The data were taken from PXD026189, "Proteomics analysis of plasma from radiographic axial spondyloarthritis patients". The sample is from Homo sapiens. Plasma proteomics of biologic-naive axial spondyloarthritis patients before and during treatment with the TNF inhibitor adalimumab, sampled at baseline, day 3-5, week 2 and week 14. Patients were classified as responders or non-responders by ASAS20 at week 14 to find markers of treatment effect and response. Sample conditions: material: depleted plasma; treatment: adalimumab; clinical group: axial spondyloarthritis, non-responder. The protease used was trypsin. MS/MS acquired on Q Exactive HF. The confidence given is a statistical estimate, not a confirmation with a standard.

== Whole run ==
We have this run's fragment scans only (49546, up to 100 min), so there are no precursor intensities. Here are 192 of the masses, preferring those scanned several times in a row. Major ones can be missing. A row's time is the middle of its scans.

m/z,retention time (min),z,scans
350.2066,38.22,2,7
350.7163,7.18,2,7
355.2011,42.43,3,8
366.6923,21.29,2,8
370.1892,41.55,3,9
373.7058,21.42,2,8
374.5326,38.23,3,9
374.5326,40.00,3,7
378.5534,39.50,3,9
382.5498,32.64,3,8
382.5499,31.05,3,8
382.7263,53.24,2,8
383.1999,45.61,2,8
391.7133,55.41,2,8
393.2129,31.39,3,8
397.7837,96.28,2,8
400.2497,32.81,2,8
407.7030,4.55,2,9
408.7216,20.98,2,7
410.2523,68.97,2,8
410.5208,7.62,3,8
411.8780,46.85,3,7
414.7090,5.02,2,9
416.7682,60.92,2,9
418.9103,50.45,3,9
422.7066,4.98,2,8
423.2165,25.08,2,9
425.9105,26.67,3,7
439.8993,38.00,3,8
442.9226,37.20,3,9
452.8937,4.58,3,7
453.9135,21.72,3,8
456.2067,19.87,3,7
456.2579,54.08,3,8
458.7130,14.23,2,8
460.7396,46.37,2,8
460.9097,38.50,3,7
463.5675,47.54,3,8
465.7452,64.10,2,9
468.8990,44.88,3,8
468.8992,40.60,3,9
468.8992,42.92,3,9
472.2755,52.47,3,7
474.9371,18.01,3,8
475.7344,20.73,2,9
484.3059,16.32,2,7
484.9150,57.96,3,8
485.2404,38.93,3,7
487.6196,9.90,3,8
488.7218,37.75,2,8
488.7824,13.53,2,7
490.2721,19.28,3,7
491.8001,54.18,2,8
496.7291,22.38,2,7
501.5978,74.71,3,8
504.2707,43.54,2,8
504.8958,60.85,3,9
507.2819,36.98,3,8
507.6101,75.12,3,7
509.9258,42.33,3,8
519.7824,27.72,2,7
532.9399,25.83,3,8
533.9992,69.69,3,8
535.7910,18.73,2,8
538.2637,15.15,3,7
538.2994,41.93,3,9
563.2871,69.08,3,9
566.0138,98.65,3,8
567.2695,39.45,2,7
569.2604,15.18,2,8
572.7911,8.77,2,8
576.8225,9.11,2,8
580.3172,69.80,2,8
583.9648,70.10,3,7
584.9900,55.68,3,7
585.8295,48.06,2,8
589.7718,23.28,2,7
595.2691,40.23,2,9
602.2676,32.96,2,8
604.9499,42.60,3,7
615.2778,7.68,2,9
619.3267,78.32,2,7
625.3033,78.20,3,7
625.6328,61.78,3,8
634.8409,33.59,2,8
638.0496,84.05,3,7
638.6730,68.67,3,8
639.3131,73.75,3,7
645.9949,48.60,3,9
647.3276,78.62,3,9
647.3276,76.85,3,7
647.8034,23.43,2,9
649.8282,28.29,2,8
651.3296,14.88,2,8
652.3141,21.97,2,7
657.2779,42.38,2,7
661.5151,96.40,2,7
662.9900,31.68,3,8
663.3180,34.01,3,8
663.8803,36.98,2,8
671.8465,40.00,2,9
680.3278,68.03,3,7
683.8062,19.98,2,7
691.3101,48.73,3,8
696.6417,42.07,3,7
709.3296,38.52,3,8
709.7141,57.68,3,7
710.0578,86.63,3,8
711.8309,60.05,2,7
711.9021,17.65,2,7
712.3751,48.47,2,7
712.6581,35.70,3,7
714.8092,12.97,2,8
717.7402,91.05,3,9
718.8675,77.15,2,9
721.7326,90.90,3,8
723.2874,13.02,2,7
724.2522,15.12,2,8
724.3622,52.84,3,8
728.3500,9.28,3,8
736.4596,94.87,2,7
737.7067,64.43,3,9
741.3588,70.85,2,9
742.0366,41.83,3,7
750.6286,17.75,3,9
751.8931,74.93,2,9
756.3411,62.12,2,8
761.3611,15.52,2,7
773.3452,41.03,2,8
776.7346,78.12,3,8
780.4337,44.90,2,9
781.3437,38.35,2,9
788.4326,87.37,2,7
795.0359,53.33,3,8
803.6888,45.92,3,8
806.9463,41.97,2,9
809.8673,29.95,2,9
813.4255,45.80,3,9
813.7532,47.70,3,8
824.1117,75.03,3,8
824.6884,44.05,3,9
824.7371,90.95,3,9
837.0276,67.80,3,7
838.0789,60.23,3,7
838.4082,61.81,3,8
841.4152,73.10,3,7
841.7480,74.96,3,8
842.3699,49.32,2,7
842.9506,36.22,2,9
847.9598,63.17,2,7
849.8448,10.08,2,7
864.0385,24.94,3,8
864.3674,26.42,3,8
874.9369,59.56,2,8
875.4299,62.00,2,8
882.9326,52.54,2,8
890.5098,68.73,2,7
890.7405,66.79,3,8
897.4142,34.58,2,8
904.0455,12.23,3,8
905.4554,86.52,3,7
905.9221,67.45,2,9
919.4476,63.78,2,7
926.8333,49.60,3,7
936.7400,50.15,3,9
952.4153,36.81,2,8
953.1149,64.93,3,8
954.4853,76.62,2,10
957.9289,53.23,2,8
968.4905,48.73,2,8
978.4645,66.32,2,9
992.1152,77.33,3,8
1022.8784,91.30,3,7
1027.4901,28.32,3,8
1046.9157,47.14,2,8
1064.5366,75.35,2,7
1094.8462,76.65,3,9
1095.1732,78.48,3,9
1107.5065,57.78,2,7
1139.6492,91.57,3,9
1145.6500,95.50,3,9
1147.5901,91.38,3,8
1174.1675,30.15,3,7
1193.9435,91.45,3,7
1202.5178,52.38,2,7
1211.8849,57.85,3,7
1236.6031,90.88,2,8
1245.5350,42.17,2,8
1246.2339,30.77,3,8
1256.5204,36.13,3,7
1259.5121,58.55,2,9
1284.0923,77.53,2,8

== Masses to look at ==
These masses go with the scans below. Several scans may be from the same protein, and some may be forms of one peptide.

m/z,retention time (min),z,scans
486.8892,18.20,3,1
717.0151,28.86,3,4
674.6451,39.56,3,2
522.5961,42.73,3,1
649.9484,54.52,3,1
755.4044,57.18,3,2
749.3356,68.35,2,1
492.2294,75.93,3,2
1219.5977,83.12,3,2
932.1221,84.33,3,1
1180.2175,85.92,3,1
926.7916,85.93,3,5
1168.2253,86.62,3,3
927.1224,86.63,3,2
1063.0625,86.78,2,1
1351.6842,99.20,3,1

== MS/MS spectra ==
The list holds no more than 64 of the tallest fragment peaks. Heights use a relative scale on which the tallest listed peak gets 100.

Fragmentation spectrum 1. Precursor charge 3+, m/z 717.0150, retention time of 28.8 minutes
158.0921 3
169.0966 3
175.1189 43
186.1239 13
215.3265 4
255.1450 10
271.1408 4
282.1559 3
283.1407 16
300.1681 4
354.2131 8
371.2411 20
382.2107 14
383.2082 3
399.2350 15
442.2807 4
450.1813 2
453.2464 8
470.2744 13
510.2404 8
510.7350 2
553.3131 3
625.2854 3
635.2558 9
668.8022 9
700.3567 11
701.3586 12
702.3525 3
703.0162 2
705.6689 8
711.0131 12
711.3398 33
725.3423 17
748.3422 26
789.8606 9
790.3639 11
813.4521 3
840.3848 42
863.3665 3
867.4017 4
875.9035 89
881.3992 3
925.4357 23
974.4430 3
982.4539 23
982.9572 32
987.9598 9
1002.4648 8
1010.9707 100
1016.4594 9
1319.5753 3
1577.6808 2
Assigned peaks: y1-NH3 = 158.0921, b2-NH3 = 169.0966, y1 = 175.1189, b2 = 186.1239, int. GNV = 271.1408, b3-H2O = 282.1559, b3-NH3 = 283.1407, b3 = 300.1681, a4 = 371.2411, b4-NH3 = 382.2107, b4 = 399.2350, a5 = 442.2807, y3 = 450.1813, b5-NH3 = 453.2464, b5 = 470.2744, y8++ = 510.2404, b6-H2O = 553.3131, y10++ = 625.2854, y5 = 635.2558, y11++ = 668.8022, b7 = 700.3567, b13++ = 701.3586, p-H2O+++ = 711.0131, p-NH3+++ = 711.3398, y12++ = 725.3423, y6 = 748.3422, y13++ = 789.8606, y13++ isotope = 790.3639, b8 = 813.4521, y14++ = 840.3848, y7 = 863.3665, y15-NH3++ = 867.4017, y15++ = 875.9035, y16++ = 925.4357, y17++ = 982.4539, y17++ isotope = 982.9572, b18++ = 987.9598, y18-NH3++ = 1002.4648, y18++ = 1010.9707, y11-NH3 = 1319.5753
Possible identities: {"KGNVATEISTERDLGQC(cam)DR": "very strong, 99%"}
Source protein: Apolipoprotein B-100 (APOB, P04114)

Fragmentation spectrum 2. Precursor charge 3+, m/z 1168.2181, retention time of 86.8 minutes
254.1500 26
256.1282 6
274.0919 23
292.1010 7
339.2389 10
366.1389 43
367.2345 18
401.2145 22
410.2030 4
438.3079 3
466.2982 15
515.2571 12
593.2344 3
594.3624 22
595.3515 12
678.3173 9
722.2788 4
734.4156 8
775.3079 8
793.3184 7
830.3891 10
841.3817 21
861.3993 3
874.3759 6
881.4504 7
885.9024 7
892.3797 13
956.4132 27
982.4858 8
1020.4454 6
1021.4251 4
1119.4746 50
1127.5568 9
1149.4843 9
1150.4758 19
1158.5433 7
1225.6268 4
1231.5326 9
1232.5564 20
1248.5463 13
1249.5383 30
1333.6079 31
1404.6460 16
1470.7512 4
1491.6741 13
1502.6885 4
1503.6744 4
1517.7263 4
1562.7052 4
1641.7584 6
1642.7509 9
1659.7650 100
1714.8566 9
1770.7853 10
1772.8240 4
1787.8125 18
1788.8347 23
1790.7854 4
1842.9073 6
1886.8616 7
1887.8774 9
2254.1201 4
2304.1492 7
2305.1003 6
Assigned peaks: int. PVG = 254.1500, int. PAS = 256.1282, int. PVGL = 367.2345, y3 = 401.2145, y4 = 515.2571, b5 = 593.2344, y5 = 678.3173, b6 = 722.2788, b7-H2O = 775.3079, b7 = 793.3184, y14++ = 830.3891, y6 = 841.3817, b8-H2O = 874.3759, y15-H2O++ = 885.9024, b8 = 892.3797, y7 = 956.4132, b9 = 1021.4251, y8 = 1119.4746, y20++ = 1127.5568, b10 = 1150.4758, b11-H2O = 1231.5326, y9 = 1232.5564, b11 = 1249.5383, y10 = 1333.6079, y11 = 1404.6460, y12 = 1491.6741, b14 = 1502.6885, y13 = 1562.7052, y14-H2O = 1641.7584, y14-NH3 = 1642.7509, y14 = 1659.7650, b16 = 1714.8566, y15-H2O = 1770.7853, y15 = 1788.8347, y16 = 1887.8774, y20 = 2254.1201
Possible identities: {"EC(cam)VGFEAVQ(deam)EVPVGLVQ(deam)PASATLYDYYNPER": "moderate, 75%", "EC(cam)VGFEAVQEVPVGLVQ(deam)PASATLYDYYNPER as its M+1 isotope": "very weak, 10%", "EC(cam)VGFEAVQ(deam)EVPVGLVQPASATLYDYYNPER as its M+1 isotope": "very weak, 5%"}
A deamidated peptide is hard to tell from a heavier isotope of the unmodified one.
Source protein: Complement C4-A (C4A, P0C0L4) (or a close relative)

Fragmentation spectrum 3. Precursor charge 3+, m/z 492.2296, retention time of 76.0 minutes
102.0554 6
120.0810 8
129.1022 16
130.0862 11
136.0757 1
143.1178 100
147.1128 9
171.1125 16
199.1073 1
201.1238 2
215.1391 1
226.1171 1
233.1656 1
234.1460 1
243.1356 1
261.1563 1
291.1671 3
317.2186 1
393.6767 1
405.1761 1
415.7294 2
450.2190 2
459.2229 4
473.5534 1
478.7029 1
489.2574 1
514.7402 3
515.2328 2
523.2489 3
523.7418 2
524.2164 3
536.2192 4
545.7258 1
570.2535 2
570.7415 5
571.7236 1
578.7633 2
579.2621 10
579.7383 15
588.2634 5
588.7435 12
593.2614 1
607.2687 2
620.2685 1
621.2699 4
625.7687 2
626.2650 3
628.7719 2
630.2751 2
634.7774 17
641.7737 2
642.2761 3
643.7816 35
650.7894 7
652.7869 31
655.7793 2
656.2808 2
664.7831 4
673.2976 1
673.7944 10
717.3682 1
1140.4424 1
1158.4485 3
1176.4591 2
Assigned peaks: Imm-E = 102.0554, Imm-F = 120.0810, y1-H2O = 129.1022, y1-NH3 = 130.0862, a2 = 143.1178, y1 = 147.1128, b2 = 171.1125, int. SL = 201.1238, int. LE-CO = 215.1391, y2 = 234.1460, int. LE = 243.1356, y3 = 291.1671, y9-H2O++ = 514.7402, y9-NH3++ = 515.2328, y9++ = 523.7418, y10-H2O++ = 579.2621, y10++ = 588.2634, y11-H2O++ = 643.7816, y11++ = 652.7869
Possible identities: {"GLEEELQFSLGSK with a calcium ion in place of two protons (+37.947 Da) (unlocalised)": "strong, 90%"}
Source protein: Complement C4-A (C4A, P0C0L4) (or a close relative)

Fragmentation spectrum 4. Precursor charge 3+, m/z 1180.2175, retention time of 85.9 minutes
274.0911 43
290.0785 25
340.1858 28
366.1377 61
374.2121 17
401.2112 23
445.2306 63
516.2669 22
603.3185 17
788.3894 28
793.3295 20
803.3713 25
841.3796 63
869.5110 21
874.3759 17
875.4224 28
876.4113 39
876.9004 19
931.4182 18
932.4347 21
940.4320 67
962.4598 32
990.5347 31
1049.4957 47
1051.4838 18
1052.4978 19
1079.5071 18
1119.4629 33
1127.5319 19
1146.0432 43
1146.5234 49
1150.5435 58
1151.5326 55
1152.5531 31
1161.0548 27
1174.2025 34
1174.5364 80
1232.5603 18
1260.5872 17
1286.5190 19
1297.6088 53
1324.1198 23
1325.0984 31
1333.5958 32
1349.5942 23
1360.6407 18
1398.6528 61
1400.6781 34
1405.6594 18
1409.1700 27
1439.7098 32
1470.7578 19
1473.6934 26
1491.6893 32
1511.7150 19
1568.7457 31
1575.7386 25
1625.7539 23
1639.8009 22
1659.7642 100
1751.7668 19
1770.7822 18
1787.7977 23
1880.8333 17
Assigned peaks: b2 = 290.0785, y3 = 401.2112, b7 = 793.3295, y6 = 841.3796, b8-H2O = 874.3759, y8 = 1119.4629, p-H2O+++ = 1174.2025, p-NH3+++ = 1174.5364, y9 = 1232.5603, b11 = 1286.5190, y23++ = 1324.1198, y10 = 1333.5958, y25-NH3++ = 1400.6781, y25++ = 1409.1700, y26++ = 1473.6934, y12 = 1491.6893, y28++ = 1575.7386, y14 = 1659.7642, y15-NH3 = 1770.7822, y15 = 1787.7977
Possible identities: {"EC(cam)VGFEAVQEVPVGLVQPASATLYDYYNPER, carrying a potassium ion in place of a proton (+37.956 Da) at an undetermined site": "strong, 90%"}
Source protein: Complement C4-A (C4A, P0C0L4) (or a close relative)
Another precursor seems to contribute: ADIGC(cam)TPGSGKDYAGVFSDAGLTFTSSSGQQTAQR/3 at m/z 1179.88, with y3 = 374.2121, y5 = 603.3185, y9 = 962.4598, y10 = 1049.4957, y11 = 1150.5435, y12 = 1297.6088, y13 = 1398.6528, y16 = 1639.8009

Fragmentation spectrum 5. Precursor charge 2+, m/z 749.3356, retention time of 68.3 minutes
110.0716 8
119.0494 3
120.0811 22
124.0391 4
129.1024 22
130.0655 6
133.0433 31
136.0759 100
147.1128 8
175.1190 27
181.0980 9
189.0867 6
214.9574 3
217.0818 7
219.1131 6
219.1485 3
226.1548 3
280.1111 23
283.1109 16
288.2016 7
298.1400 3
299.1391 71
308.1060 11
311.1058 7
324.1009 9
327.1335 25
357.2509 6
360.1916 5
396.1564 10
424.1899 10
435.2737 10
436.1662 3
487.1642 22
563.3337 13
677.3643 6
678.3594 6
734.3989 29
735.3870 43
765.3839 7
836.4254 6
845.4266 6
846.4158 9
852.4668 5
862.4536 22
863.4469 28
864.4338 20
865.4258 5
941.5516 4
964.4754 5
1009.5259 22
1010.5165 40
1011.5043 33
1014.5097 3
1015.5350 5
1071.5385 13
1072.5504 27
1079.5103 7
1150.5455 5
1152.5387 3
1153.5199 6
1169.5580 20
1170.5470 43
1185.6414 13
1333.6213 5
Assigned peaks: y1 = 175.1190, y5 = 678.3594, y6 = 765.3839, y7 = 836.4254, y8 = 964.4754, y9 = 1079.5103, y10 = 1150.5455
Possible identities: {"AEM(ox)ADQASAW(diox)LTR": "very weak, 35%", "something else": "moderate, 65%"}
Source protein: Complement C4-A (C4A, P0C0L4), if the peptide is right

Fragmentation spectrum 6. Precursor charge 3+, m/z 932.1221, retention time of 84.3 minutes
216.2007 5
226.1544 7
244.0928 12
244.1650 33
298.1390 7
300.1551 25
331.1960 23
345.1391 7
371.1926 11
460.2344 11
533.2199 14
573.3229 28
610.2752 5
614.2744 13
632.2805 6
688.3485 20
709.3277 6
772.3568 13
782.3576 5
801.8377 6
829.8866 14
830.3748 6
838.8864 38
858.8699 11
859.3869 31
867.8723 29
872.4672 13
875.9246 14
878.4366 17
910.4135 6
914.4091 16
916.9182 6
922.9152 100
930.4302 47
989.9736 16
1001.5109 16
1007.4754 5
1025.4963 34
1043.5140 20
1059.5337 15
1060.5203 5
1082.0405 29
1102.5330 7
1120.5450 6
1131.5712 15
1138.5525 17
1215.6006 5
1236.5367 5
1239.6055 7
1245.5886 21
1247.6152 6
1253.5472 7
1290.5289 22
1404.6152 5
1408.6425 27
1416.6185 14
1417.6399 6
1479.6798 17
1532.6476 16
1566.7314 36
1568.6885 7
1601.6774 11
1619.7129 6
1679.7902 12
Assigned peaks: int. ALD = 300.1551, int. TQD = 345.1391, int. ALDA = 371.1926, b5 = 533.2199, b6-H2O = 614.2744, b6 = 632.2805, y6 = 772.3568, y7 = 859.3869, y15++ = 875.9246, y8 = 930.4302, y17++ = 989.9736, y18++ = 1025.4963, y9 = 1043.5140, y19++ = 1082.0405, y20++ = 1131.5712, y22++ = 1239.6055, y10 = 1245.5886, y11 = 1408.6425, y12 = 1479.6798, y13 = 1566.7314, y14 = 1679.7902
Possible identities: {"STQDTVIALDALSAYW(ox)IASHTTEER": "strong, 90%"}
Source protein: Complement C4-A (C4A, P0C0L4) (or a close relative)

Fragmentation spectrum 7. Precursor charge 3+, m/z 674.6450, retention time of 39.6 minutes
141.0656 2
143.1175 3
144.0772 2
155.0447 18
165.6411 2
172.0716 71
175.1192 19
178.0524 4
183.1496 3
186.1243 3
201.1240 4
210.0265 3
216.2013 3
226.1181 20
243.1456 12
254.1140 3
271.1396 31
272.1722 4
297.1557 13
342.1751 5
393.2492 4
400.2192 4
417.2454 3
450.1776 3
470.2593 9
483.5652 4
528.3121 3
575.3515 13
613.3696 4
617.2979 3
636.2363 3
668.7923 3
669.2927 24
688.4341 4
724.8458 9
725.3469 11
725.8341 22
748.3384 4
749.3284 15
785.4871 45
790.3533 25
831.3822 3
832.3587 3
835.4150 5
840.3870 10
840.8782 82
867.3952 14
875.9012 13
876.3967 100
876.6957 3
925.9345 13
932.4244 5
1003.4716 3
Assigned peaks: a2 = 144.0772, b2-NH3 = 155.0447, b2 = 172.0716, y1 = 175.1192, int. IS = 201.1240, a3 = 243.1456, b3-NH3 = 254.1140, b3 = 271.1396, b4 = 342.1751, y3 = 450.1776, y5 = 636.2363, y11++ = 669.2927, y12++ = 725.8341, y6 = 749.3284, y13++ = 790.3533, y14-NH3++ = 832.3587, y14++ = 840.8782, y15-H2O++ = 867.3952, y15++ = 876.3967, y16++ = 925.9345
Possible identities: {"GNVATEISTERDLGQ(deam)C(cam)DR": "strong, 95%"}
Source protein: Apolipoprotein B-100 (APOB, P04114)

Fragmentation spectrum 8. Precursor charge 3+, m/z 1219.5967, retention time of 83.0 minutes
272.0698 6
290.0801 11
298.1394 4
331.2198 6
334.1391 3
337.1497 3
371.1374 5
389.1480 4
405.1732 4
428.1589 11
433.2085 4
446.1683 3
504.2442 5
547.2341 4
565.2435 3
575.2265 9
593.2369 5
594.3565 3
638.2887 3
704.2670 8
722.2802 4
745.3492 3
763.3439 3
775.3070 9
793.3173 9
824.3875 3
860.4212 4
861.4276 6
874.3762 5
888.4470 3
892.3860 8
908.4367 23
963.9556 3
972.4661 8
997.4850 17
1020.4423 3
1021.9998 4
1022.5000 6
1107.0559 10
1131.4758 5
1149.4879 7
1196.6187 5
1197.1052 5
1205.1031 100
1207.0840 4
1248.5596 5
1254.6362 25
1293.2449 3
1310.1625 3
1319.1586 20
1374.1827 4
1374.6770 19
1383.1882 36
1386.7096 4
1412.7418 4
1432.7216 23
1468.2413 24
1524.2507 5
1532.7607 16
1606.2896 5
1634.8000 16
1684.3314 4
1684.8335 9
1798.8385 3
Relative to scan 4, the neutral mass is about 118.14 Da heavier. The peaks in common include scan 4's b2 and b7. Moved by the same mass, divided by the ion's charge: scan 4's y23++ to 1383.1882 (y24++ here), y25++ to 1468.2413 (y26++ here), y26++ to 1532.7607 (y27++ here), y28++ to 1634.8000 (y29++ here).
Assigned peaks: b2-H2O = 272.0698, b2 = 290.0801, y2 = 331.2198, int. GFE = 334.1391, b3-H2O = 371.1374, b3 = 389.1480, int. GFEA = 405.1732, b4-H2O = 428.1589, int. VGFE = 433.2085, b4 = 446.1683, a5 = 565.2435, b5-H2O = 575.2265, b5 = 593.2369, int. PVGLVQ = 594.3565, y9++ = 638.2887, b6-H2O = 704.2670, b6 = 722.2802, y11++ = 745.3492, b7-H2O = 775.3070, b7 = 793.3173, y13++ = 824.3875, b8-H2O = 874.3762, b8 = 892.3860, y15++ = 908.4367, y16-NH3++ = 963.9556, y16++ = 972.4661, y7 = 997.4850, b9 = 1020.4423, y17++ = 1021.9998, y17++ isotope = 1022.5000, y19++ = 1107.0559, b10-H2O = 1131.4758, b10 = 1149.4879, y21-NH3++ = 1196.6187, y21++ = 1205.1031, b11 = 1248.5596, y22++ = 1254.6362, y23-H2O++ = 1310.1625, y23++ = 1319.1586, y24-H2O++ = 1374.1827, y24-NH3++ = 1374.6770, y24++ = 1383.1882, y25++ = 1432.7216, y26++ = 1468.2413, y27-NH3++ = 1524.2507, y27++ = 1532.7607, y28++ = 1606.2896, y29++ = 1634.8000, y30++ = 1684.3314, y30++ isotope = 1684.8335, y15-NH3 = 1798.8385
Possible identities: {"EC(cam)VGFEAVQEVPVGLVQPASATLYDYYNPERR": "very strong, 99%"}
Source protein: Complement C4-A (C4A, P0C0L4) (or a close relative)

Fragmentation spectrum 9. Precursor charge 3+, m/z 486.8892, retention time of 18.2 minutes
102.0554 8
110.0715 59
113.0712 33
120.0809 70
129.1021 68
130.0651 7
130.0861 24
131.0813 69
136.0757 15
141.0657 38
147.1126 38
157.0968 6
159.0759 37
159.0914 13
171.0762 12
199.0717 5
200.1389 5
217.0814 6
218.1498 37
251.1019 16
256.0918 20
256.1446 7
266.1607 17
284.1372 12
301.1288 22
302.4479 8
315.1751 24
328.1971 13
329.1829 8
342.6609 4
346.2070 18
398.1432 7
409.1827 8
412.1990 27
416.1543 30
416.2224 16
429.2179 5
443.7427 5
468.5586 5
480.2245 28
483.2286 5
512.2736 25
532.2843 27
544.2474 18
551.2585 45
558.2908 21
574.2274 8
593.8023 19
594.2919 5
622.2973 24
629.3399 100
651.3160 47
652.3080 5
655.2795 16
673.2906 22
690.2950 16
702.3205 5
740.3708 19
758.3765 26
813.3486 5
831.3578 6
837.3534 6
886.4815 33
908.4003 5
Assigned peaks: Imm-E = 102.0554, Imm-F = 120.0809, y3 = 409.1827, y4-CH4SO = 416.2224, y4 = 480.2245, y5 = 551.2585, y6 = 622.2973, b6 = 690.2950, b7 = 837.3534, b8 = 908.4003
Possible identities: {"TKN(deam)SEEFAAAM(ox)SR": "moderate, 65%", "something else": "very weak, 35%"}
Source protein: Apolipoprotein B-100 (APOB, P04114), if the peptide is right

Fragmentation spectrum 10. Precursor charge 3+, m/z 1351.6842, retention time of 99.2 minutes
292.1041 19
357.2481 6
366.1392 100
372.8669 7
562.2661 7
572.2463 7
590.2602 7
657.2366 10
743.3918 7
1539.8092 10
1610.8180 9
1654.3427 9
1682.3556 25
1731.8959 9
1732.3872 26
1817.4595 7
Assigned peaks: y3 = 357.2481, a6 = 562.2661, b6-H2O = 572.2463, b6 = 590.2602, y7 = 743.3918, y15 = 1610.8180, y32++ = 1682.3556, y33++ = 1731.8959, y33++ isotope = 1732.3872
Possible identities: {"SM(ox)QGGLVGNDETVALTAFVTIALHHGLAVFQDEGAEPLK as its M+1 isotope": "weak, 55%", "something else": "weak, 45%"}
Source protein: Complement C4-A (C4A, P0C0L4) (or a close relative), if the peptide is right

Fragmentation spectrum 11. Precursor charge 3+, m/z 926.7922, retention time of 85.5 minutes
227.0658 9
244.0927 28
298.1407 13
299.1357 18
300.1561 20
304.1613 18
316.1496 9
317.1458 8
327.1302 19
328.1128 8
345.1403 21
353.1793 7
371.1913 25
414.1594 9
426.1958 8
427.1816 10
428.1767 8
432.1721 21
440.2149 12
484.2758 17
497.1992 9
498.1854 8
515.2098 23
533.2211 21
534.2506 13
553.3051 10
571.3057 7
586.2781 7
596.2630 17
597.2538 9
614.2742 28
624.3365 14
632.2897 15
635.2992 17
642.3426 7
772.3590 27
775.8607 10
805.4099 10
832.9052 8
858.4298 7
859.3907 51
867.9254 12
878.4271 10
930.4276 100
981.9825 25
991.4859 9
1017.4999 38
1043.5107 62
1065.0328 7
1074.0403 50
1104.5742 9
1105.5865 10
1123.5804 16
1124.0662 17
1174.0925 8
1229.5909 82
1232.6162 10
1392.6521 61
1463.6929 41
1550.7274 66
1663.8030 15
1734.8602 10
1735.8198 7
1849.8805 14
Against scan 6, the neutral mass is about 15.99 Da lighter. Recurring here: scan 6's b5, b6, y6, y7, y8 and y9. Shifted by that mass: scan 6's y10 to 1229.5909, y11 to 1392.6521, y12 to 1463.6929, y13 to 1550.7274, y14 to 1663.8030.
Assigned peaks: int. QD = 244.0927, int. DTV-H2O = 298.1407, b3-H2O = 299.1357, int. ALD = 300.1561, y2 = 304.1613, int. DTV = 316.1496, b3 = 317.1458, int. TQD-H2O = 327.1302, int. TQD = 345.1403, int. ALDA = 371.1913, b4-H2O = 414.1594, b4 = 432.1721, b5-H2O = 515.2098, b5 = 533.2211, y4 = 534.2506, b6-H2O = 614.2742, b6 = 632.2897, y5 = 635.2992, y6 = 772.3590, y13++ = 775.8607, y7 = 859.3907, y15++ = 867.9254, y8 = 930.4276, y17++ = 981.9825, y18++ = 1017.4999, y9 = 1043.5107, y19-H2O++ = 1065.0328, y19++ = 1074.0403, y20++ = 1123.5804, y21++ = 1174.0925, y10 = 1229.5909, y11 = 1392.6521, y12 = 1463.6929, y13 = 1550.7274, y14 = 1663.8030, y16 = 1849.8805
Possible identities: {"STQDTVIALDALSAYWIASHTTEER": "very strong, 99%"}
Source protein: Complement C4-A (C4A, P0C0L4) (or a close relative)

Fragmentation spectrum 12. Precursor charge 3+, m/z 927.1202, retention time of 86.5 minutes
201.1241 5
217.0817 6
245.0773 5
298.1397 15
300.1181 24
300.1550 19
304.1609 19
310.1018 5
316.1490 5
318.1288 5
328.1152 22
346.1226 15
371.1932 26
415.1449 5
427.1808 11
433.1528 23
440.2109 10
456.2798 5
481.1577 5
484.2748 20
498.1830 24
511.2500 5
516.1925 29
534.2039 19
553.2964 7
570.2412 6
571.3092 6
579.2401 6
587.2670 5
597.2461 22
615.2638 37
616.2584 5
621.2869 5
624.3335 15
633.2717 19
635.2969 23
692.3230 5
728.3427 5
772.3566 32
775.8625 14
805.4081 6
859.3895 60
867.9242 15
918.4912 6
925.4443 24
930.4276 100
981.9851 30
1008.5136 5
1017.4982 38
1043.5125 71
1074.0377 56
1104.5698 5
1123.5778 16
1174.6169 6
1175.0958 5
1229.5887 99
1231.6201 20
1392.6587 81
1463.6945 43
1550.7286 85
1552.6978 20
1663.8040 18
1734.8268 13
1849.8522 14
Compared with scan 11, this peptide measures about 0.98 Da heavier. Shared peaks include that scan's y13++, y14, y15++, y16, y17++, y18++, y19++ and y20++. Shifted by that mass: that scan's b3 to 318.1288, b4 to 433.1528, b5 to 534.2039, b6 to 633.2717.
Assigned peaks: int. TV = 201.1241, int. DT = 217.0817, int. Q(deam)D = 245.0773, int. DTV-H2O = 298.1397, b3-H2O = 300.1181, int. ALD = 300.1550, y2 = 304.1609, int. DTV = 316.1490, b3 = 318.1288, int. TQ(deam)D-H2O = 328.1152, int. TQ(deam)D = 346.1226, int. ALDA = 371.1932, b4-H2O = 415.1449, b4 = 433.1528, b5-H2O = 516.1925, b5 = 534.2039, b6-H2O = 615.2638, b6 = 633.2717, y5 = 635.2969, b7-H2O = 728.3427, y6 = 772.3566, y13++ = 775.8625, y7 = 859.3895, y15++ = 867.9242, y16++ = 925.4443, y8 = 930.4276, y17++ = 981.9851, y18++ = 1017.4982, y9 = 1043.5125, y19++ = 1074.0377, y20++ = 1123.5778, y10 = 1229.5887, y22++ = 1231.6201, y11 = 1392.6587, y12 = 1463.6945, y14 = 1663.8040, y15 = 1734.8268, y16 = 1849.8522
Possible identities: {"STQ(deam)DTVIALDALSAYWIASHTTEER": "strong, 95%"}
Source protein: Complement C4-A (C4A, P0C0L4) (or a close relative)

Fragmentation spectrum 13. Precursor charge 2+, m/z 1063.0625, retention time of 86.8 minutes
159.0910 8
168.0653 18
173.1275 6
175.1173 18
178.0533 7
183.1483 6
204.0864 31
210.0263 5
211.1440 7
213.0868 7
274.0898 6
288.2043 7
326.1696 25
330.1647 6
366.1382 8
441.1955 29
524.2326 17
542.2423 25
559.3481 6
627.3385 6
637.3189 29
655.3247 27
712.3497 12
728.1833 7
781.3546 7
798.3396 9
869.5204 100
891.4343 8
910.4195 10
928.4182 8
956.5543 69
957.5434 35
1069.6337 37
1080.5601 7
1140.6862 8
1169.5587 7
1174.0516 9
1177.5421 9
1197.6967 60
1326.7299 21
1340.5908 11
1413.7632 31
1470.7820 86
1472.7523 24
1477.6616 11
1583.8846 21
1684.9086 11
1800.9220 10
Assigned peaks: y1 = 175.1173, int. PL-CO = 183.1483, int. PL = 211.1440, b2 = 213.0868, y2 = 288.2043, b3 = 326.1696, int. LDT = 330.1647, b4 = 441.1955, b5-H2O = 524.2326, b5 = 542.2423, y5 = 559.3481, b6-H2O = 637.3189, b6 = 655.3247, b7 = 712.3497, y9 = 869.5204, b9-H2O = 910.4195, b9 = 928.4182, y10 = 956.5543, y11 = 1069.6337, y12 = 1140.6862, b12 = 1169.5587, y13 = 1197.6967, y14 = 1326.7299, y15 = 1413.7632, y16 = 1470.7820, y17 = 1583.8846, y18 = 1684.9086
Possible identities: {"DPLDTLGSEGALSPGGVASLLR": "very strong, 99%"}
Source protein: Complement C4-A (C4A, P0C0L4) (or a close relative)

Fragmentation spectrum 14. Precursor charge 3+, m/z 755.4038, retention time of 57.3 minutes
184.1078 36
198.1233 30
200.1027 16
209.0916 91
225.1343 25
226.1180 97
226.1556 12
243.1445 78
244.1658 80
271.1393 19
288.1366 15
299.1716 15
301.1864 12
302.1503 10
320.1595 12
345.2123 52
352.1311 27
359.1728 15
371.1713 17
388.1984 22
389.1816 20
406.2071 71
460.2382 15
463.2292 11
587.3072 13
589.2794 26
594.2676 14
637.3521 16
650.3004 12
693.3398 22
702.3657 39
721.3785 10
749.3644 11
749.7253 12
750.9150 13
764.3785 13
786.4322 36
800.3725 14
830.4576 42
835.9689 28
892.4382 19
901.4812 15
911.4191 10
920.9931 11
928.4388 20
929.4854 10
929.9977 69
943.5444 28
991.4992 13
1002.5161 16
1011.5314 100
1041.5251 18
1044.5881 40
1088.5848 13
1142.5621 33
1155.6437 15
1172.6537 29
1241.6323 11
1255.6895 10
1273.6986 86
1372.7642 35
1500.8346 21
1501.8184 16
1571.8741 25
Assigned peaks: int. AQ = 200.1027, b2-H2O = 225.1343, b2-NH3 = 226.1180, y2-H2O = 226.1556, b2 = 243.1445, y2 = 244.1658, int. GMV = 288.1366, int. VAQ = 299.1716, int. MVA = 302.1503, y3 = 345.2123, int. YGM = 352.1311, int. GMVA = 359.1728, b3-H2O = 388.1984, b3-NH3 = 389.1816, b3 = 406.2071, y4 = 460.2382, b4 = 463.2292, y5 = 589.2794, b5 = 594.2676, y11++ = 637.3521, b6 = 693.3398, y6 = 702.3657, p-NH3+++ = 749.7253, y13++ = 750.9150, b7 = 764.3785, y14++ = 786.4322, y7 = 830.4576, y15++ = 835.9689, b8 = 892.4382, y16++ = 901.4812, y17-H2O++ = 920.9931, y17++ = 929.9977, y8 = 943.5444, b9 = 991.4992, b18-NH3++ = 1002.5161, y18++ = 1011.5314, y9 = 1044.5881, y10 = 1172.6537, y11-H2O = 1255.6895, y11 = 1273.6986, y12 = 1372.7642, y13 = 1500.8346, y14 = 1571.8741
Possible identities: {"NKYGMVAQVTQTLKLEDTPK": "very strong, 99%"}
Source protein: Apolipoprotein B-100 (APOB, P04114)

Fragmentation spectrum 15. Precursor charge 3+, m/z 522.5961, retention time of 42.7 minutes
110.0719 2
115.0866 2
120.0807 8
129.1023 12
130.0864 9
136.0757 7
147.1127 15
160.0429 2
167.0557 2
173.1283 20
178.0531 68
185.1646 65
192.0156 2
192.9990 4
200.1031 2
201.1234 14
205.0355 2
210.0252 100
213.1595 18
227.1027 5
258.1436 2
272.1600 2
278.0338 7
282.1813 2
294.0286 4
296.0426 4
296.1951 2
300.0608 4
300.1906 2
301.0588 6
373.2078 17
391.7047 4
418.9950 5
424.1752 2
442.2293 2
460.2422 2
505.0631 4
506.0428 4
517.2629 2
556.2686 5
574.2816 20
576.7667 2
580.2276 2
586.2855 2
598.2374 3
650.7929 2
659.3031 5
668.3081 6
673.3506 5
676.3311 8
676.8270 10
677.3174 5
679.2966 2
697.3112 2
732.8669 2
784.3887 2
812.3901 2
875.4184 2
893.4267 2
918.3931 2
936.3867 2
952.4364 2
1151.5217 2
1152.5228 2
Assigned peaks: y1-H2O = 129.1023, y1-NH3 = 130.0864, y1 = 147.1127, a2 = 185.1646, b2 = 213.1595, y2-H2O = 258.1436, int. SLA = 272.1600, b3-H2O = 282.1813, b3 = 300.1906, y3 = 373.2078, y4-H2O = 442.2293, y4 = 460.2422, y5 = 517.2629, y6-H2O = 556.2686, y6 = 574.2816, y13-H2O++ = 668.3081, y7 = 673.3506, y13++ = 677.3174, y8-NH3 = 784.3887, b8-H2O = 875.4184, b8 = 893.4267, y9-H2O = 936.3867
Possible identities: {"VLSLAQEQVGGSPEK and an aluminium ion in place of three protons (+23.958 Da), position not fixed by the fragments": "strong, 90%"}
Source protein: Complement C4-A (C4A, P0C0L4) (or a close relative)

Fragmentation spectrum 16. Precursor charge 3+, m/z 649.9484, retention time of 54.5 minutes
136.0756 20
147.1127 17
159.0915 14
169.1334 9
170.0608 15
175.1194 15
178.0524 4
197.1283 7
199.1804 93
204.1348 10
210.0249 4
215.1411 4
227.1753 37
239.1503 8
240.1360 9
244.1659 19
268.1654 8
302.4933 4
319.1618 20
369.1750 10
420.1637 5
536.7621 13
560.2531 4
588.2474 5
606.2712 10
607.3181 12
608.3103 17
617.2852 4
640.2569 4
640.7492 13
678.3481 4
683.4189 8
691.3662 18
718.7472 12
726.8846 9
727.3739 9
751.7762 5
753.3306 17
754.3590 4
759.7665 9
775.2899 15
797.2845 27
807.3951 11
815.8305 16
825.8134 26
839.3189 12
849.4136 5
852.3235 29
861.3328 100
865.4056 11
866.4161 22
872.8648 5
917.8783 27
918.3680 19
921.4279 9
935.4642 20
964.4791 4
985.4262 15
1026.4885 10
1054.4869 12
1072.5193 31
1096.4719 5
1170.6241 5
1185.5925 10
Assigned peaks: y1 = 147.1127, a2 = 199.1804, y2 = 204.1348, b2 = 227.1753, y12++ = 718.7472, y13++ = 775.2899, y14++ = 825.8134, y15++ = 861.3328, y16++ = 917.8783
Possible identities: {"LLATLC(cam)SAEVC(cam)QC(cam)AEGK with a calcium ion in place of two protons (+37.947 Da); the site is not settled": "strong, 90%"}
Source protein: Complement C4-A (C4A, P0C0L4) (or a close relative)

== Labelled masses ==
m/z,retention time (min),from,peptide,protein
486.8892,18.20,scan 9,TKN(deam)SEEFAAAM(ox)SR (uncertain),"APOB, if the peptide is right"
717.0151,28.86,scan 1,KGNVATEISTERDLGQC(cam)DR,APOB
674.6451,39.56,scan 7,GNVATEISTERDLGQ(deam)C(cam)DR,APOB
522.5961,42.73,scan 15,"VLSLAQEQVGGSPEK plus an aluminium ion in place of three protons (+23.958 Da), site not determined",C4A (or a close relative)
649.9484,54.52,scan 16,LLATLC(cam)SAEVC(cam)QC(cam)AEGK with a calcium ion in place of two protons (+37.947 Da) (unlocalised),C4A (or a close relative)
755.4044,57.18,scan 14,NKYGMVAQVTQTLKLEDTPK,APOB
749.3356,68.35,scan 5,AEM(ox)ADQASAW(diox)LTR (only a guess),"C4A, if the peptide is right"
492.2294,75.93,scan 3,GLEEELQFSLGSK with a calcium ion in place of two protons (+37.947 Da) (unlocalised),C4A (or a close relative)
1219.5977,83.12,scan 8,EC(cam)VGFEAVQEVPVGLVQPASATLYDYYNPERR,C4A (or a close relative)
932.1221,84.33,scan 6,STQDTVIALDALSAYW(ox)IASHTTEER,C4A (or a close relative)
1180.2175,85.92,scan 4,"EC(cam)VGFEAVQEVPVGLVQPASATLYDYYNPER and a potassium ion in place of a proton (+37.956 Da), position not fixed by the fragments",C4A (or a close relative)
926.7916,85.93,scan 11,STQDTVIALDALSAYWIASHTTEER,C4A (or a close relative)
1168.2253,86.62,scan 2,EC(cam)VGFEAVQ(deam)EVPVGLVQ(deam)PASATLYDYYNPER (uncertain),C4A (or a close relative)
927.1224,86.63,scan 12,STQ(deam)DTVIALDALSAYWIASHTTEER,C4A (or a close relative)
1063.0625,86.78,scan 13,DPLDTLGSEGALSPGGVASLLR,C4A (or a close relative)
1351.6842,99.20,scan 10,SM(ox)QGGLVGNDETVALTAFVTIALHHGLAVFQDEGAEPLK as its M+1 isotope (uncertain),"C4A (or a close relative), if the peptide is right"

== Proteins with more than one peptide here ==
- Scans 1, 7 and 14: 3 peptides of Apolipoprotein B-100 (APOB, P04114). These scans cover residues 196-214 and 274-293 of its 4563 residues. Scan 9 may belong here too.
- Scans 2, 3, 4, 6, 8, 11, 12, 13, 15 and 16: 7 peptides of Complement C4-A (C4A, P0C0L4). These scans cover residues 984-1005, 1085-1099, 1301-1325, 1353-1365, 1534-1565 and 1578-1594 of its 1744 residues. Each could also come from a close relative. Scans 5 and 10 may belong here too.